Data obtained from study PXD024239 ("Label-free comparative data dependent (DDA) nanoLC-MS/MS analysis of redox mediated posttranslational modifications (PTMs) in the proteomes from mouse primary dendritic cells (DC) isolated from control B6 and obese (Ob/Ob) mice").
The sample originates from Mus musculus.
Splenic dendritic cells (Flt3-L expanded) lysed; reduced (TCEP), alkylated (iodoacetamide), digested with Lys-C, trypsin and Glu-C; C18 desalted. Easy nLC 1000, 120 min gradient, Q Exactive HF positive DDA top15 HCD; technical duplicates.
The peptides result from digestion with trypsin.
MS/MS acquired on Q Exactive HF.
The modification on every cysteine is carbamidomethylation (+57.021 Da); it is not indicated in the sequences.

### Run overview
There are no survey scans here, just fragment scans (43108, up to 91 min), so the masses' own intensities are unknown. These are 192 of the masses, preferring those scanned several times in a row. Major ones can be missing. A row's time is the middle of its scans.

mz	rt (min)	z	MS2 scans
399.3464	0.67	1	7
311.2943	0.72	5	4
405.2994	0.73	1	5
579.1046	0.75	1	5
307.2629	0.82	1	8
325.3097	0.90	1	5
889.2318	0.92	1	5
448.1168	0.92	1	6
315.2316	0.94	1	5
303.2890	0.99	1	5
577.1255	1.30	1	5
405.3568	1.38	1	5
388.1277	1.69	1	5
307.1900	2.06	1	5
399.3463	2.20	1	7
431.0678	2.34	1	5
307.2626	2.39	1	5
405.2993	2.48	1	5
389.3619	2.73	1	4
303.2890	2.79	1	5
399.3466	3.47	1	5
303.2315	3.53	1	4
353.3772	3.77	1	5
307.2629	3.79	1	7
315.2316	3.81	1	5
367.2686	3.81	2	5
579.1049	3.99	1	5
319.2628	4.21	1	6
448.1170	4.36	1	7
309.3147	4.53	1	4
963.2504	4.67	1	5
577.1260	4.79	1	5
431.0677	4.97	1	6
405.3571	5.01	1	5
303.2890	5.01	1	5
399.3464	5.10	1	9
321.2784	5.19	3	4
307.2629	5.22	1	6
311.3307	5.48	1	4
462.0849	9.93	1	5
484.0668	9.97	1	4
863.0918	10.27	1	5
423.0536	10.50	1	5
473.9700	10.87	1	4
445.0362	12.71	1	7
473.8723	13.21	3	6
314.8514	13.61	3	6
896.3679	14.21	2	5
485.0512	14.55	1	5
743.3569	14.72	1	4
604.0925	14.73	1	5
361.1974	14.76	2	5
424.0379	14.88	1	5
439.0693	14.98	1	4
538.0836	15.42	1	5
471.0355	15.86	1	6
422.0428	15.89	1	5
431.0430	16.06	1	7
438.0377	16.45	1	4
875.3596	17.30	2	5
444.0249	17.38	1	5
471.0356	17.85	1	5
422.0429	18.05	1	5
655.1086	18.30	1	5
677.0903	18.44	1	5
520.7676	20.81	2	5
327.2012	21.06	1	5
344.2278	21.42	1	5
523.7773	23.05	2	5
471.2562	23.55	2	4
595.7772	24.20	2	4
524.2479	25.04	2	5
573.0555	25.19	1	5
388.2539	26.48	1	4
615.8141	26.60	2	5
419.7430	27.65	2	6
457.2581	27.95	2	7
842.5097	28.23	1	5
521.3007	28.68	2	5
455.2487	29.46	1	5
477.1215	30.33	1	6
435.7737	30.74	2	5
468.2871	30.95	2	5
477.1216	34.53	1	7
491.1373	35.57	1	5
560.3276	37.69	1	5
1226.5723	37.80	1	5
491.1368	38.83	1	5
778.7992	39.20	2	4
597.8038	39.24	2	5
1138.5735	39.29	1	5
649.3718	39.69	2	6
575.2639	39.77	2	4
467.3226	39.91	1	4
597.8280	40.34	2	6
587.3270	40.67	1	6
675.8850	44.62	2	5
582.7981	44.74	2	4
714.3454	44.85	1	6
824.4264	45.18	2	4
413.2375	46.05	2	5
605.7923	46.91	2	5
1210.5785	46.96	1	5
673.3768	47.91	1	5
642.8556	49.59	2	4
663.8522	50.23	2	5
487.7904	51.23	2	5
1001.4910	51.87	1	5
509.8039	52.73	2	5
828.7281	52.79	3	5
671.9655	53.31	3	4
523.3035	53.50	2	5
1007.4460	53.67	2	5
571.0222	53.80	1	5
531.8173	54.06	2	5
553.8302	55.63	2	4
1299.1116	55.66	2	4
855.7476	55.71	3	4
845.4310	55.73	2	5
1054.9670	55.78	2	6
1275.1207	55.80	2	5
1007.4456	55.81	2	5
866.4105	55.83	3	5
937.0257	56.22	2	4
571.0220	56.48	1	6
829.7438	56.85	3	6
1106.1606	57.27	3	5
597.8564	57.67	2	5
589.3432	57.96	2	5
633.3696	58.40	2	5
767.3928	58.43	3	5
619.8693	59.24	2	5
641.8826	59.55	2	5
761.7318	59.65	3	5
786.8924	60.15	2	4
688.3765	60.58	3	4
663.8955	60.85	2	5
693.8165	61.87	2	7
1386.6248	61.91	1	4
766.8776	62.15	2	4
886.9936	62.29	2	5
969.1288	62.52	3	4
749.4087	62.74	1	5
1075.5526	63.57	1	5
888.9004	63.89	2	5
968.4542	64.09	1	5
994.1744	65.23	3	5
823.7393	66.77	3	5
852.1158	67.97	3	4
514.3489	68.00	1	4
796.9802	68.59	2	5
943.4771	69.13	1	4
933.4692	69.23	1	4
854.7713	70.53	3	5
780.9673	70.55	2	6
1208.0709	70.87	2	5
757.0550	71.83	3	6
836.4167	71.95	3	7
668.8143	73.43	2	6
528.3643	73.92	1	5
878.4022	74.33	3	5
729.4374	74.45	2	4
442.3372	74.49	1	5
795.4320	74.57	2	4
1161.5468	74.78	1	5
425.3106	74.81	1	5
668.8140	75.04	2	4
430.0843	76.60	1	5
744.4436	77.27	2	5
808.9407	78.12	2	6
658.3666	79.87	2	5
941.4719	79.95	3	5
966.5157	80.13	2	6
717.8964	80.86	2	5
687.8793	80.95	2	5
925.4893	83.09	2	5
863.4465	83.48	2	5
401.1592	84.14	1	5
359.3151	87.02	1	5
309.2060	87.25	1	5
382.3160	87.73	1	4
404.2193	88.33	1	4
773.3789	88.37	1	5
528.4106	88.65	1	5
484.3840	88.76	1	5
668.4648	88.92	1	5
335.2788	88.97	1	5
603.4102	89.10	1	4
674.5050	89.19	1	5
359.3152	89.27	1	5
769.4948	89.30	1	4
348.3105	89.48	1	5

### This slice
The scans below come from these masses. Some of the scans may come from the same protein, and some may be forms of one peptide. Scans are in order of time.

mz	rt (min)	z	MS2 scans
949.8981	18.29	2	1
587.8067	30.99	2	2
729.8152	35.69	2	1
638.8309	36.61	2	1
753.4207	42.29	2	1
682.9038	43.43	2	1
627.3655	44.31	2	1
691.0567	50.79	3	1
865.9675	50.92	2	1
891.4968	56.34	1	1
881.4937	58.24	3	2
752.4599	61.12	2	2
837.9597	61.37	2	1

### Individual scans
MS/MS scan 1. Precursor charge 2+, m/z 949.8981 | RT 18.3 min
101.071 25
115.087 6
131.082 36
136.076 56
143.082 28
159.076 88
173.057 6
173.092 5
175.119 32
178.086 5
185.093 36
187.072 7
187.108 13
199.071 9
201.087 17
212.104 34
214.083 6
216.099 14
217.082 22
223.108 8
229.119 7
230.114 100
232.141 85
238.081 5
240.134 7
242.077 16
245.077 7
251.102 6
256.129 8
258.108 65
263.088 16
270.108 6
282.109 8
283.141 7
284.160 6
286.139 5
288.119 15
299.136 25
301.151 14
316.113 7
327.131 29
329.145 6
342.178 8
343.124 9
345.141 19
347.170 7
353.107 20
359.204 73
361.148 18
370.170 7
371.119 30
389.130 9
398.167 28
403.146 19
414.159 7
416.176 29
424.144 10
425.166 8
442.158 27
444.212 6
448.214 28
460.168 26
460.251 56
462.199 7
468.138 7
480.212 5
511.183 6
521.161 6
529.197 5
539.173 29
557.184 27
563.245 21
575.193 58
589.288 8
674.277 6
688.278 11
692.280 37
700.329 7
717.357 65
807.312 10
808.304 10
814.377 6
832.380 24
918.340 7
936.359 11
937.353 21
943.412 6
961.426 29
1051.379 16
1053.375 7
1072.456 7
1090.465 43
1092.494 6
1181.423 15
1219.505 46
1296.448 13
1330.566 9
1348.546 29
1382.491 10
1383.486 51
Fragment annotation: 101.071 = Q immonium; 136.076 = Y immonium; 175.119 = y1; 223.108 = a2; 251.102 = b2; 283.141 = int(QTA-H2O); 286.139 = int(TPS); 301.151 = int(QTA); 342.178 = y3-NH3; 359.204 = y3; 361.148 = b3-H2O; 460.251 = y4; 462.199 = b4-H2O; 480.212 = b4; 589.288 = y5; 700.329 = y6-NH3; 717.357 = y6; 814.377 = y7-H2O; 832.380 = y7; 943.412 = y8-H2O; 961.426 = y8; 1072.456 = y9-H2O; 1090.465 = y9; 1219.505 = y10; 1348.546 = y11
Top hit: YSQTAEEEEDQETPSR
Conf.: 99%

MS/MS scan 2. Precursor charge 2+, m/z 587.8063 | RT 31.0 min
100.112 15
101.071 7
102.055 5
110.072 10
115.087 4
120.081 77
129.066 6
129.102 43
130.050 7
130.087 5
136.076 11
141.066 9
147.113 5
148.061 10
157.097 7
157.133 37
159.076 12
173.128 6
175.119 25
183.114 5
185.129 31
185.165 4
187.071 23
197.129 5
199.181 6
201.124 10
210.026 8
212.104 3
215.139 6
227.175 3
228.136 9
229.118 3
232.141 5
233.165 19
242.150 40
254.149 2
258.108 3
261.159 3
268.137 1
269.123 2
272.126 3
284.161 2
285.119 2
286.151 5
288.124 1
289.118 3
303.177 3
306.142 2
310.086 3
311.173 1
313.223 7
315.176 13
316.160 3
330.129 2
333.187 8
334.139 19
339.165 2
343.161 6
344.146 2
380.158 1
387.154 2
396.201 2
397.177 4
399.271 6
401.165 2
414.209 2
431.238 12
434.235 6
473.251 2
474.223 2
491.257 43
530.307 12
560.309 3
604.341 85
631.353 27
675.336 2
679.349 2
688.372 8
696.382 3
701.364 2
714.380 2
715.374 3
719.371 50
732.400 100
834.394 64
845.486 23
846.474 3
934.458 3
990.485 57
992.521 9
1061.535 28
Fragment annotation: 101.071 = int(AG-CO); 129.066 = int(AG); 129.102 = int(GV-CO); 141.066 = int(GT-H2O); 157.097 = int(GV); 157.133 = a2; 159.076 = int(GT); 175.119 = y1; 185.129 = b2; 201.124 = int(DL-CO); 228.136 = int(AGV); 229.118 = int(DL); 232.141 = y2; 242.150 = b3; 272.126 = int(GVD); 315.176 = y3-H2O; 316.160 = y3-NH3; 330.129 = int(VDD); 333.187 = y3; 343.161 = int(AGVD); 344.146 = int(DDL); 387.154 = int(GVDD); 401.165 = int(DDLG); 434.235 = y4; 473.251 = y5-H2O; 491.257 = y5; 604.341 = y6; 701.364 = y7-H2O; 719.371 = y7; 834.394 = y8; 990.485 = y10
Top hit: IAGVDDLGTTGR
Conf.: 99%

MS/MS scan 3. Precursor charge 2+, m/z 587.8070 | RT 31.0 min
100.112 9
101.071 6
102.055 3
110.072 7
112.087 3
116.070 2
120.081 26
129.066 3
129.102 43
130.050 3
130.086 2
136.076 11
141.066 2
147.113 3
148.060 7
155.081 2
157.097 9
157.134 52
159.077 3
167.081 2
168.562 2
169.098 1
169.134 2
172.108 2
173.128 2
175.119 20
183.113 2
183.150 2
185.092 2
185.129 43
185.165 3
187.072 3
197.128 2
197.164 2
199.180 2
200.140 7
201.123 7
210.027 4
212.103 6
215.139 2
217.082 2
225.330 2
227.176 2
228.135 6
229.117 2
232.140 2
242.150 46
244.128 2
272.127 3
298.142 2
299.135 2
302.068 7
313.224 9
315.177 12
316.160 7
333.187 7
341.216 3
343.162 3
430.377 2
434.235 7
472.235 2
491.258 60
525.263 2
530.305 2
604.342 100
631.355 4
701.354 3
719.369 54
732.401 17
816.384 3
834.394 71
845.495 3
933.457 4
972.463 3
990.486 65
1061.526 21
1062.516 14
The same precursor as scan 2 and at about the same time. Shared peaks include scan 2's y2, y3, y4, y5, y6, y7, y8 and y10.
Fragment annotation: 101.071 = int(AG-CO); 112.087 = R-NH3 immonium; 129.066 = int(AG); 129.102 = int(GV-CO); 141.066 = int(GT-H2O); 157.097 = int(GV); 157.134 = a2; 159.077 = int(GT); 175.119 = y1; 185.129 = b2; 201.123 = int(DL-CO); 228.135 = int(AGV); 229.117 = int(DL); 232.140 = y2; 242.150 = b3; 313.224 = a4; 315.177 = y3-H2O; 316.160 = y3-NH3; 333.187 = y3; 341.216 = b4; 343.162 = int(AGVD); 434.235 = y4; 491.258 = y5; 604.342 = y6; 701.354 = y7-H2O; 719.369 = y7; 816.384 = y8-H2O; 834.394 = y8; 933.457 = y9; 972.463 = y10-H2O; 990.486 = y10; 1061.526 = y11
Top hit: IAGVDDLGTTGR
Conf.: 99%

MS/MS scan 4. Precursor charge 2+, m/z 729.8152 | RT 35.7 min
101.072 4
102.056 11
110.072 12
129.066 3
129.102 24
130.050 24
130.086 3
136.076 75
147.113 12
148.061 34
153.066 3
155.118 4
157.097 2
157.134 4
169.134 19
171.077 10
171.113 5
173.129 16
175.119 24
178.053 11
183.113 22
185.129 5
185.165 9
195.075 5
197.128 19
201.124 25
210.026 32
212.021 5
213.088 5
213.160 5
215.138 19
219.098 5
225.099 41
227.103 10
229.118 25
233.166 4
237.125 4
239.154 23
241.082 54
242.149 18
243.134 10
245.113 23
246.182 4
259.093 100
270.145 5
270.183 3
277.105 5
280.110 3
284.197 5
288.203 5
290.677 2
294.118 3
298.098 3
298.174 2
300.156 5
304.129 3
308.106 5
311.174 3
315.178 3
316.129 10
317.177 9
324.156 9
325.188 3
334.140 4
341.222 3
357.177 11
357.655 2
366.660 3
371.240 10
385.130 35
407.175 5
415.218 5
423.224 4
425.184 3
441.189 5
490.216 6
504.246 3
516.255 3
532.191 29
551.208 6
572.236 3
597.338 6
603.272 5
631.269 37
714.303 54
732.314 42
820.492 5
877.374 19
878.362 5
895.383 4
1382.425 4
Fragment annotation: 102.056 = E immonium; 110.072 = H immonium; 130.050 = y1-H2O; 136.076 = Y immonium; 148.061 = y1; 173.129 = int(VT-CO); 183.113 = int(VT-H2O); 201.124 = int(VT); 225.099 = b2; 229.118 = int(VE); 259.093 = y2-H2O; 277.105 = y2; 280.110 = int(CF-CO); 298.098 = int(HC); 308.106 = int(CF); 357.655 = b6-H2O++; 366.660 = b6++; 385.130 = b3; 407.175 = int(CFV); 532.191 = b4; 603.272 = a5; 631.269 = b5; 714.303 = b6-H2O; 732.314 = b6; 877.374 = b7-H2O; 895.383 = b7
Top hit: SHCFVTYSTVEE
Conf.: 99%

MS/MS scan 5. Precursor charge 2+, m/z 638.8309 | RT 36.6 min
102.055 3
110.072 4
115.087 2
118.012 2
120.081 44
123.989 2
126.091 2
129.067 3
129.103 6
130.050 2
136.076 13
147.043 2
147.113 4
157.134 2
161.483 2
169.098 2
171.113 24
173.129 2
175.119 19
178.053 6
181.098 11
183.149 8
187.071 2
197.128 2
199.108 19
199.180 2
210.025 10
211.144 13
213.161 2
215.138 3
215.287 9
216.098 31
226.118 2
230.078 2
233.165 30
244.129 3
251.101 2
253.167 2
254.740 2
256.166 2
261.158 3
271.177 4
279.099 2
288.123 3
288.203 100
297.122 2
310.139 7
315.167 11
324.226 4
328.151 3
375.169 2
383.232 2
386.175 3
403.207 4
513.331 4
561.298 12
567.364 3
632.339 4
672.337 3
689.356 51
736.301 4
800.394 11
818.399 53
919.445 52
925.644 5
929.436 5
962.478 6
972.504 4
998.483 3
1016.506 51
Fragment annotation: 102.055 = E immonium; 120.081 = F immonium; 129.067 = int(GA); 171.113 = int(PT-CO); 175.119 = y1; 181.098 = int(PT-H2O); 187.071 = int(EG); 199.108 = int(PT); 233.165 = a2; 261.158 = b2; 271.177 = y2-NH3; 288.203 = y2; 310.139 = int(PTE-H2O); 328.151 = int(PTE); 561.298 = y5; 632.339 = y6; 672.337 = y7-NH3; 689.356 = y7; 800.394 = y8-H2O; 818.399 = y8; 919.445 = y9; 998.483 = y10-H2O; 1016.506 = y10
Top hit: IFPTEGAGTDLR
Conf.: 99%

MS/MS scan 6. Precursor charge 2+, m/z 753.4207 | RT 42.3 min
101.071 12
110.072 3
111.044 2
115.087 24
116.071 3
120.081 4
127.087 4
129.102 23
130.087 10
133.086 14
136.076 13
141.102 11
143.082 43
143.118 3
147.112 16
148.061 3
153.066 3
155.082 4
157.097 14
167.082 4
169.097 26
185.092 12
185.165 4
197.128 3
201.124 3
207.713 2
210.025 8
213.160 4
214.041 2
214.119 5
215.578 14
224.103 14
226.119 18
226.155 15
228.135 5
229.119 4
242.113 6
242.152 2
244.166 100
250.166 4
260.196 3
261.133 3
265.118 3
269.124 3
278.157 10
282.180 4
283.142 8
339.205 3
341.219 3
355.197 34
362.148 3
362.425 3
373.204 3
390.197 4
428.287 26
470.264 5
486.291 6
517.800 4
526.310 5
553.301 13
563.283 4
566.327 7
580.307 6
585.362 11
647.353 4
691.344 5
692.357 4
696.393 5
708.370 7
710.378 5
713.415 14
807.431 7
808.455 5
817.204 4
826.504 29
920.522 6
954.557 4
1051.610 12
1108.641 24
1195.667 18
Fragment annotation: 101.071 = Q immonium; 115.087 = a2; 127.087 = int(GP-CO); 129.102 = y1-H2O; 130.087 = y1-NH3; 141.102 = int(AP-CO); 143.082 = b2; 147.112 = y1; 155.082 = int(GP); 157.097 = int(PS-CO); 167.082 = int(PS-H2O); 169.097 = int(AP); 185.092 = int(PS); 185.165 = int(VL-CO); 213.160 = int(VL); 214.119 = b3; 224.103 = int(PSG-H2O); 226.119 = int(PQ); 226.155 = y2-H2O; 228.135 = int(QV); 242.113 = int(PSG); 242.152 = int(QL); 244.166 = y2; 283.142 = int(GPQ); 339.205 = int(PQL); 341.219 = int(LQV); 355.197 = y3-H2O; 373.204 = y3; 470.264 = int(QVLE); 486.291 = y4; 517.800 = y9-NH3++; 526.310 = y9++; 566.327 = int(PQLQV); 580.307 = int(PSGPQL); 585.362 = y5; 696.393 = y6-NH3; 713.415 = y6; 826.504 = y7; 954.557 = y8; 1051.610 = y9; 1108.641 = y10; 1195.667 = y11
Top hit: AAAPSGPQLQVLEPK
Conf.: 99%

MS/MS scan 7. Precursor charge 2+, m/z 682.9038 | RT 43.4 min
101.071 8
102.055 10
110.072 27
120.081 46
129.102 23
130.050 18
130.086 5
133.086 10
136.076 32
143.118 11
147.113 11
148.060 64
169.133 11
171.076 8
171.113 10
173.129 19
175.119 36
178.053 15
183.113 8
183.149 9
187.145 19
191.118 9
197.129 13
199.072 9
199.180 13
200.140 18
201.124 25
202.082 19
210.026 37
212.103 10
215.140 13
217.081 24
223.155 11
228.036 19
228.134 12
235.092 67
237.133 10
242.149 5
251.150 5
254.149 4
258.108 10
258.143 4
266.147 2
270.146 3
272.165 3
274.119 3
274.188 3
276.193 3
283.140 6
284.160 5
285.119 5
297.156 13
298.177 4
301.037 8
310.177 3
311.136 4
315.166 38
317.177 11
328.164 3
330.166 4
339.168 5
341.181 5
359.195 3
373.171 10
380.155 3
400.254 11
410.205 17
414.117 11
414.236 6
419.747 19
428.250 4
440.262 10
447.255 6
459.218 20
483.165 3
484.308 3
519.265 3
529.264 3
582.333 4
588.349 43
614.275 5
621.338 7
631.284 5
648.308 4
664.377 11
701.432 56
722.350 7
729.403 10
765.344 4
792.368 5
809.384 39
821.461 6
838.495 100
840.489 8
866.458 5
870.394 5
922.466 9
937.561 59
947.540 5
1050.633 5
Fragment annotation: 110.072 = H immonium; 173.129 = a2; 175.119 = y1; 183.113 = b2-H2O; 201.124 = b2; 274.188 = y2; 297.156 = b3-H2O; 315.166 = b3; 400.254 = a4; 414.236 = int(SNIV); 419.747 = y7++; 428.250 = b4; 588.349 = y5; 664.377 = b6; 701.432 = y6; 821.461 = y7-NH3; 838.495 = y7; 937.561 = y8; 1050.633 = y9
Top hit: ISNIVHISNLVR
Conf.: 99%

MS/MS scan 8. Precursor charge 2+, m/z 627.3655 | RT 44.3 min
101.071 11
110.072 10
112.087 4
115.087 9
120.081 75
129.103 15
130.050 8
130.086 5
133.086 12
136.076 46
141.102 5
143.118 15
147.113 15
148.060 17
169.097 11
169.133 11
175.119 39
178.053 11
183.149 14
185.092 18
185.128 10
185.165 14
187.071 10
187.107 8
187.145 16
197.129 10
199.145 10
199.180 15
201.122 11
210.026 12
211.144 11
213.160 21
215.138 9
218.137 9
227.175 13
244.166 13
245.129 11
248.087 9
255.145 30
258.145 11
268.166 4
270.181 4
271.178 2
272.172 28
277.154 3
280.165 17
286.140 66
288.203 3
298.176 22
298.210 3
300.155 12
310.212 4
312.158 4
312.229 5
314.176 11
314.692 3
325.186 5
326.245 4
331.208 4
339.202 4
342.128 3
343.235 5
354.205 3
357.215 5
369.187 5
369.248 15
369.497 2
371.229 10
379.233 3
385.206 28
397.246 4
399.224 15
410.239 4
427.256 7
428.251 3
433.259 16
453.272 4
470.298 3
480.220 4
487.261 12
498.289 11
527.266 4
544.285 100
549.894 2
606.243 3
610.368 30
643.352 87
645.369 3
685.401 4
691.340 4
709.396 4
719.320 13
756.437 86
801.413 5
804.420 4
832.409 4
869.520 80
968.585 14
Fragment annotation: 112.087 = R-NH3 immonium; 175.119 = y1; 185.165 = int(VL-CO); 187.071 = b2; 199.145 = int(VV); 199.180 = int(LL-CO); 213.160 = int(VL); 227.175 = int(LL); 255.145 = y2-NH3; 258.145 = a3; 270.181 = int(LVG); 272.172 = y2; 286.140 = b3; 312.229 = int(VVL); 326.245 = int(VLL); 357.215 = a4; 369.187 = y3-NH3; 371.229 = int(LVGT); 385.206 = b4; 427.256 = int(DVVL); 470.298 = a5; 487.261 = y4; 498.289 = b5; 527.266 = y5-NH3; 544.285 = y5; 643.352 = y6; 756.437 = y7; 869.520 = y8; 968.585 = y9
Top hit: ADVVLLVGTNPR
Conf.: 99%

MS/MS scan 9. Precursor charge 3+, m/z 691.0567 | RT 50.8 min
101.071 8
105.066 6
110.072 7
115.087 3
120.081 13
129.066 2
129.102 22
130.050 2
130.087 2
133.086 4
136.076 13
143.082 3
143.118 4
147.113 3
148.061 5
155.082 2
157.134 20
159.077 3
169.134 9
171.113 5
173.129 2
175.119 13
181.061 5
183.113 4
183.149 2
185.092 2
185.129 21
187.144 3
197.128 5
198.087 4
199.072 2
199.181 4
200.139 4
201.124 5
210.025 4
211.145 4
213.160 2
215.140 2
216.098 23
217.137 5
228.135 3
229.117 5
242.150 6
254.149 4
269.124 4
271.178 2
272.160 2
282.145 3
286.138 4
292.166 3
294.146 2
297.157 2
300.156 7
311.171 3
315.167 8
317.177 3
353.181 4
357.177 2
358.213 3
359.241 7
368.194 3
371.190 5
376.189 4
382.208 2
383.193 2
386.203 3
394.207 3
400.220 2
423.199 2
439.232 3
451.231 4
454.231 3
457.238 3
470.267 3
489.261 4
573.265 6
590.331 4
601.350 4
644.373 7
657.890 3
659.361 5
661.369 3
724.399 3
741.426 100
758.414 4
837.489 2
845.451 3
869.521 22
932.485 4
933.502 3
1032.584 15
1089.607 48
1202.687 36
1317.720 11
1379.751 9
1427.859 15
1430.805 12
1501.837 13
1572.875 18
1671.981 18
Fragment annotation: 101.071 = Q immonium; 115.087 = int(AA-CO); 136.076 = Y immonium; 143.082 = int(AA); 143.118 = int(VA-CO); 155.082 = int(PG); 157.134 = a2; 159.077 = int(AS); 171.113 = int(VA); 175.119 = y1; 185.129 = b2; 198.087 = int(SQ-H2O); 200.139 = int(QV-CO); 201.124 = int(LD-CO); 216.098 = int(SQ); 228.135 = int(QV); 229.117 = int(LD); 242.150 = int(VAA); 254.149 = b3-H2O; 271.178 = y2-NH3; 272.160 = b3; 286.138 = int(DLG); 292.166 = int(YK); 297.157 = int(SQV-H2O); 300.156 = int(ALD); 315.167 = int(SQV); 357.177 = int(GVEA); 359.241 = y3; 371.190 = int(AALD); 382.208 = b4-H2O; 383.193 = b4-NH3; 386.203 = int(ASQV); 400.220 = b4; 454.231 = int(PGVEA); 644.373 = y6; 659.361 = y12++; 724.399 = y7-NH3; 741.426 = y7; 869.521 = y8; 1032.584 = y9; 1089.607 = y10; 1202.687 = y11; 1317.720 = y12; 1430.805 = y13; 1501.837 = y14; 1572.875 = y15
Top hit: IASQVAALDLGYKPGVEAIR
Conf.: 99%

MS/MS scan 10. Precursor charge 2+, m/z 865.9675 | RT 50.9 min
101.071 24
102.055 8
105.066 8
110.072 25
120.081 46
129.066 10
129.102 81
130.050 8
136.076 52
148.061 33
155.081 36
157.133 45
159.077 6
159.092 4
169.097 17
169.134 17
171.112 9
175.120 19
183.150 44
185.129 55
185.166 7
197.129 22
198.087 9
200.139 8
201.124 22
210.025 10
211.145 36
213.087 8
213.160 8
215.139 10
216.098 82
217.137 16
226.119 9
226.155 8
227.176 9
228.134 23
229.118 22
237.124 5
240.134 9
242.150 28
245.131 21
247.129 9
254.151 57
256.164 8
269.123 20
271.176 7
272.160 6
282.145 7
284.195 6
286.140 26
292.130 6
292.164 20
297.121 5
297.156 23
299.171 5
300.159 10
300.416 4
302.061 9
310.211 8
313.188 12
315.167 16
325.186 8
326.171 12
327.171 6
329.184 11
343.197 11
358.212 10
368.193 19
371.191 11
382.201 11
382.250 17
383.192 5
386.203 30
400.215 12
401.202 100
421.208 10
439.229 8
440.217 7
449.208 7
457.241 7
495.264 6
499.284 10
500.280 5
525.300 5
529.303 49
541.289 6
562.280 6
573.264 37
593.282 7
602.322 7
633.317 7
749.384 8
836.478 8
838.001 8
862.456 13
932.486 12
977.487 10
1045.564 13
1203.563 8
Compared with scan 9, this peptide measures about 340.23 Da lighter. The peaks in common include that scan's b2, b3 and b4. Shifted by that mass: that scan's y7 to 401.202 (y4 here), y8 to 529.303 (y5 here), y10 to 749.384 (y7 here), y11 to 862.456 (y8 here), y12 to 977.487 (y9 here).
Fragment annotation: 101.071 = Q immonium; 102.055 = E immonium; 130.050 = y1-H2O; 136.076 = Y immonium; 148.061 = y1; 157.133 = a2; 185.129 = b2; 229.118 = y2-H2O; 242.150 = int(VAA); 247.129 = y2; 254.151 = b3-H2O; 256.164 = int(AAL); 272.160 = b3; 286.140 = y3-H2O; 297.156 = int(SQV-H2O); 299.171 = int(QVA); 315.167 = int(SQV); 371.191 = int(AALD); 382.201 = b4-H2O; 383.192 = b4-NH3; 386.203 = int(ASQV); 400.215 = b4; 401.202 = y4; 499.284 = b5; 529.303 = y5; 749.384 = y7; 862.456 = y8; 977.487 = y9
Top hit: IASQVAALDLGYKPGVE
Conf.: 99%

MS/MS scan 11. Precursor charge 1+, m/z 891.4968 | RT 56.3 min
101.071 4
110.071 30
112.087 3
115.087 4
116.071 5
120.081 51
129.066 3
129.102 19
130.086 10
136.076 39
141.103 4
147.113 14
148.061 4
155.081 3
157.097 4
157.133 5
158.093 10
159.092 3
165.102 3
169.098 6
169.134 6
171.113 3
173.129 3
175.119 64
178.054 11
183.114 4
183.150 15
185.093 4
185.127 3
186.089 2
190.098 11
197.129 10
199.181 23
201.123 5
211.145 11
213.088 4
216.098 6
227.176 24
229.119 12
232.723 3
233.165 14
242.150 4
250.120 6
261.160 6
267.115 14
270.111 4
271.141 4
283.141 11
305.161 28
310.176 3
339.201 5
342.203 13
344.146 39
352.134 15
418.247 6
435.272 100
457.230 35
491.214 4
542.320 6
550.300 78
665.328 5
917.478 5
Fragment annotation: 112.087 = R-NH3 immonium; 120.081 = F immonium; 175.119 = y1; 199.181 = a2; 201.123 = int(LD-CO); 227.176 = b2; 229.119 = int(LD); 233.165 = int(LF-CO); 261.160 = int(LF); 342.203 = b3; 344.146 = int(LDD); 435.272 = y3; 457.230 = b4; 491.214 = int(DDLF); 550.300 = y4; 665.328 = y5
Top hit: LLDDLFR
Conf.: 99%

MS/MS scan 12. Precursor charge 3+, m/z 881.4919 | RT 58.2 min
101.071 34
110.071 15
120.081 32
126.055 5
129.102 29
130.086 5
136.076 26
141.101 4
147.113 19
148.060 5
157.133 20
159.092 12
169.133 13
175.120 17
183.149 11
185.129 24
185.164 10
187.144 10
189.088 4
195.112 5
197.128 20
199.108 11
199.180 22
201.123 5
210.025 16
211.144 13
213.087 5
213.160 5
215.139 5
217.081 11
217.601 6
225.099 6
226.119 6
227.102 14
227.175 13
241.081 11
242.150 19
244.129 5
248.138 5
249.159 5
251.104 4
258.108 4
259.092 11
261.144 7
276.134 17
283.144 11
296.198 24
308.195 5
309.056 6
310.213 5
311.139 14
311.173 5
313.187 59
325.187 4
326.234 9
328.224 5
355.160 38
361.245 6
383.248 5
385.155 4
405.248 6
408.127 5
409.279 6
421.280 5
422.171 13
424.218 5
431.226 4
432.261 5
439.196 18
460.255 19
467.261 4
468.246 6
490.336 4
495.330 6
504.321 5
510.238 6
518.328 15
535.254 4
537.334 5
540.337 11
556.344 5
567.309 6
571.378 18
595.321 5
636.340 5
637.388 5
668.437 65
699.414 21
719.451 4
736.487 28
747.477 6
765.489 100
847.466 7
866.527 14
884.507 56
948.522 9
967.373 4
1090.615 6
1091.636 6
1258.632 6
Fragment annotation: 101.071 = Q immonium; 129.102 = y1-H2O; 130.086 = y1-NH3; 147.113 = y1; 296.198 = b6-NH3++; 308.195 = int(PPL); 310.213 = int(LLT-H2O); 328.224 = int(LLT); 355.160 = int(QPE); 361.245 = y3; 383.248 = y7++; 405.248 = int(PPPL); 409.279 = int(PVVL); 421.280 = int(PPLL); 468.246 = int(LQPE); 495.330 = b5; 571.378 = y5; 668.437 = y6; 719.451 = b7-NH3; 747.477 = y7-H2O; 765.489 = y7; 866.527 = y8; 1090.615 = b10
Top hit: KAPVVLQPEQIVSEEETPPPLLTK
Conf.: 90%

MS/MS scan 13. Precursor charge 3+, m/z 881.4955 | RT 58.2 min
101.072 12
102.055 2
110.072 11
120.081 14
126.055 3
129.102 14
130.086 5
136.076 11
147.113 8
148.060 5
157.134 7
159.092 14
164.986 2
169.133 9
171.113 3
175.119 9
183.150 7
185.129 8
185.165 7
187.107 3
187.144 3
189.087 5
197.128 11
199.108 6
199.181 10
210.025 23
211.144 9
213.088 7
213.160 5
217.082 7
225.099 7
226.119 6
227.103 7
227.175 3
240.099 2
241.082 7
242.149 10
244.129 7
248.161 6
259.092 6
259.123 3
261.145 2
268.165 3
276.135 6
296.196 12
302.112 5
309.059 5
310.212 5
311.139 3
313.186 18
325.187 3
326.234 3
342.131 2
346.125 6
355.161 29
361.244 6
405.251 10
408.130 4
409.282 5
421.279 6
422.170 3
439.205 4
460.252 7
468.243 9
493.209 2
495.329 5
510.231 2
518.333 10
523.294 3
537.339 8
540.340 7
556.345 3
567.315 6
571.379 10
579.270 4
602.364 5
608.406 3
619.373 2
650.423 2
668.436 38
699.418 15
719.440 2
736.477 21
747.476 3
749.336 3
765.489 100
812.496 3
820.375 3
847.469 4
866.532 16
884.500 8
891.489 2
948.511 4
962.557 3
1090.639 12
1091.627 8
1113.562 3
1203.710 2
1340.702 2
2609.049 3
The same precursor as scan 12 and at about the same time. The peaks in common include scan 12's b5, b10, y1, y3, y5, y6, y7 and y8.
Fragment annotation: 101.072 = Q immonium; 102.055 = E immonium; 129.102 = y1-H2O; 130.086 = y1-NH3; 147.113 = y1; 248.161 = y2; 268.165 = int(APV); 296.196 = b6-NH3++; 346.125 = int(SEE); 355.161 = int(QPE); 361.244 = y3; 405.251 = int(PPPL); 409.282 = int(PVVL); 421.279 = int(PPLL); 468.243 = int(LQPE); 495.329 = b5; 518.333 = int(PPPLL); 537.339 = int(PVVLQ); 567.315 = int(PEQIV); 571.379 = y5; 602.364 = b11++; 608.406 = b6; 650.423 = y6-H2O; 668.436 = y6; 719.440 = b7-NH3; 736.477 = b7; 747.476 = y7-H2O; 765.489 = y7; 866.532 = y8; 962.557 = b9; 1090.639 = b10; 1203.710 = b11; 1340.702 = y12
Top hit: KAPVVLQPEQIVSEEETPPPLLTK
Conf.: 99%

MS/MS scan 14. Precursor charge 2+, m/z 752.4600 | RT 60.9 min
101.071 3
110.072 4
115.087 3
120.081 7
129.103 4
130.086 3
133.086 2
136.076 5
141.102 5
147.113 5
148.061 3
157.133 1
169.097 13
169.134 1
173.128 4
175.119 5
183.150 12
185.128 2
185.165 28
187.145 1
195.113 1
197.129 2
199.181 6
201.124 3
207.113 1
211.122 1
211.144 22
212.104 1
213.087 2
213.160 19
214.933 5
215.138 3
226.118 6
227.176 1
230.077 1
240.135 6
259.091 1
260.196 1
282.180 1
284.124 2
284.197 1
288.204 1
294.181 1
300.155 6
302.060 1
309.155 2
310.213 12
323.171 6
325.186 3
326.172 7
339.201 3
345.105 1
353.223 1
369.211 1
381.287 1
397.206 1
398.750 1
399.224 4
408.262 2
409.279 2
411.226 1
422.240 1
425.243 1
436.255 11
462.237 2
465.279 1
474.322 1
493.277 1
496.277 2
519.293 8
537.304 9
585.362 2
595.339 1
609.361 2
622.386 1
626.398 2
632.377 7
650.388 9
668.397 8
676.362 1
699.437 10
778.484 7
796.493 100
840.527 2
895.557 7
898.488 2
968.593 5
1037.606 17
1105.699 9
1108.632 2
Fragment annotation: 101.071 = Q immonium; 129.103 = y1-H2O; 130.086 = y1-NH3; 147.113 = y1; 157.133 = int(LA-CO); 169.134 = int(VP-CO); 183.150 = int(PL-CO); 185.128 = int(LA); 185.165 = a2; 187.145 = int(LT-CO); 195.113 = int(PP); 197.129 = int(VP); 211.144 = int(PL); 213.087 = int(DP); 213.160 = b2; 215.138 = int(LT); 226.118 = int(PQ); 260.196 = y2; 284.124 = int(ADP); 284.197 = b3; 294.181 = int(VPP); 300.155 = int(LAD); 310.213 = int(PLV); 323.171 = int(PPQ); 326.172 = int(DPL); 339.201 = int(PQL); 397.206 = int(LADP); 398.750 = y7++; 399.224 = b4; 422.240 = int(VPPQ); 425.243 = int(DPLV); 436.255 = int(PPQL); 496.277 = b5; 537.304 = int(PPQLT); 585.362 = y5-NH3; 609.361 = b6; 632.377 = int(PLVPPQ); 650.388 = int(PPQLTI); 699.437 = y6; 778.484 = y7-H2O; 796.493 = y7; 895.557 = y8; 1105.699 = y10
Top hit: VLADPLVPPQLTIK
Conf.: 99%

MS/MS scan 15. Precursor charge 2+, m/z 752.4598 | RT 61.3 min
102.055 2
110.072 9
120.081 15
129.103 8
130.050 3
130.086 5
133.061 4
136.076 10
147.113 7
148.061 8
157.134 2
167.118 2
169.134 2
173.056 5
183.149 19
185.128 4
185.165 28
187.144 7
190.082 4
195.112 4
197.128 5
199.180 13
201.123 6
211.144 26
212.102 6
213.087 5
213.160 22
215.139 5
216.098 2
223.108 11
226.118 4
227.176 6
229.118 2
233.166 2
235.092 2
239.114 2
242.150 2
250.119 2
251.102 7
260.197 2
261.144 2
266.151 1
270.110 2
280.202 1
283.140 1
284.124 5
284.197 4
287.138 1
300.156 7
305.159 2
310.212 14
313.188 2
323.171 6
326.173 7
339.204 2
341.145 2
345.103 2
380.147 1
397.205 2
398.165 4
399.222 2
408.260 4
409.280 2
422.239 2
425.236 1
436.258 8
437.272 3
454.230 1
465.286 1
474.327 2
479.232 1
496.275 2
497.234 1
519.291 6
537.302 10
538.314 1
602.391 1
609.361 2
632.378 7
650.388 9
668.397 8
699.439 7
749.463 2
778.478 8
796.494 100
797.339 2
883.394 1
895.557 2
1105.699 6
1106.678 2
The same precursor as scan 14 and at about the same time. Recurring here: scan 14's b5, b6, y1, y2, y6, y7, y8 and y10.
Fragment annotation: 129.103 = y1-H2O; 130.086 = y1-NH3; 147.113 = y1; 185.165 = a2; 213.160 = b2; 260.197 = y2; 284.124 = int(ADP); 284.197 = b3; 300.156 = int(LAD); 310.212 = int(PLV); 323.171 = int(PPQ); 326.173 = int(DPL); 339.204 = int(PQL); 397.205 = int(LADP); 399.222 = b4; 422.239 = int(VPPQ); 425.236 = int(DPLV); 436.258 = int(PPQL); 474.327 = y4; 496.275 = b5; 537.302 = int(PPQLT); 602.391 = y5; 609.361 = b6; 632.378 = int(PLVPPQ); 650.388 = int(PPQLTI); 699.439 = y6; 778.478 = y7-H2O; 796.494 = y7; 895.557 = y8; 1105.699 = y10
Top hit: VLADPLVPPQLTIK
Conf.: 99%

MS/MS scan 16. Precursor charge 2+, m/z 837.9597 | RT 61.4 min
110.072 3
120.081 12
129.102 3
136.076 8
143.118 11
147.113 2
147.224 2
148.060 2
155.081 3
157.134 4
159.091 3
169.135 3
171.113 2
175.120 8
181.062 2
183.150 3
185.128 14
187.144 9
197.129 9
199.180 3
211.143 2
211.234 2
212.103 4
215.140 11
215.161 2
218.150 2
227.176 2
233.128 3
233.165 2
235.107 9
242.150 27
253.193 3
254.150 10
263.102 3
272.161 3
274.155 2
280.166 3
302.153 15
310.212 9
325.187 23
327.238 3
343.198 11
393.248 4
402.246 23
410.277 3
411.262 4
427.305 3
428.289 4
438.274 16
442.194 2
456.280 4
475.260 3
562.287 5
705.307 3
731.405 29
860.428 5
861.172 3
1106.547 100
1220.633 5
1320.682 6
Fragment annotation: 136.076 = Y immonium; 143.118 = int(GI-CO); 157.134 = a2; 171.113 = int(GI); 175.120 = y1; 183.150 = int(LP-CO); 185.128 = b2; 187.144 = int(IT-CO); 197.129 = int(IT-H2O); 211.143 = int(LP); 215.140 = int(IT); 242.150 = b3; 254.150 = int(GIT-H2O); 272.161 = int(GIT); 343.198 = int(AGIT); 402.246 = y3; 428.289 = a5; 438.274 = b5-H2O; 456.280 = b5; 705.307 = int(PYDTLD); 731.405 = y6; 1106.547 = y9; 1320.682 = y11
Top hit: IAGITLPYDTLDQVR
Conf.: 99%

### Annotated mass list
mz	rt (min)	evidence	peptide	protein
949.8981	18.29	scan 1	YSQTAEEEEDQETPSR	Acin1
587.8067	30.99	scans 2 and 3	IAGVDDLGTTGR	Ndufs1
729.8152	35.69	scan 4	SHCFVTYSTVEE	Acin1
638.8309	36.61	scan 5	IFPTEGAGTDLR	Ndufs1
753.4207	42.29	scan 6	AAAPSGPQLQVLEPK	Acin1
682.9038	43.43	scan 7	ISNIVHISNLVR	Acin1
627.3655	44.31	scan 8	ADVVLLVGTNPR	Ndufs1
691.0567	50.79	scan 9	IASQVAALDLGYKPGVEAIR	Ndufs1
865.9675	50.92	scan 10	IASQVAALDLGYKPGVE	Ndufs1
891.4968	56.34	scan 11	LLDDLFR	Acin1
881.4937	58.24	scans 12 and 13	KAPVVLQPEQIVSEEETPPPLLTK	Acin1
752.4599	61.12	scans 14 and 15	VLADPLVPPQLTIK	Ndufs1
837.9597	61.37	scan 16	IAGITLPYDTLDQVR	Ndufs1

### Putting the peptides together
- Scans 1, 4, 6, 7, 11, 12 and 13: 6 peptides of Apoptotic chromatin condensation inducer in the nucleus (Acin1, Q9JIX8). These scans cover residues 241-256, 401-424, 680-694, 1009-1020, 1049-1060 and 1209-1215 of its 1338 residues.
- Scans 2, 3, 5, 8, 9, 10, 14, 15 and 16: 7 peptides of NADH-ubiquinone oxidoreductase 75 kDa subunit, mitochondrial (Ndufs1, Q91VD9). These scans cover residues 189-200, 371-382, 397-408, 519-538, 629-643 and 679-692 of its 727 residues.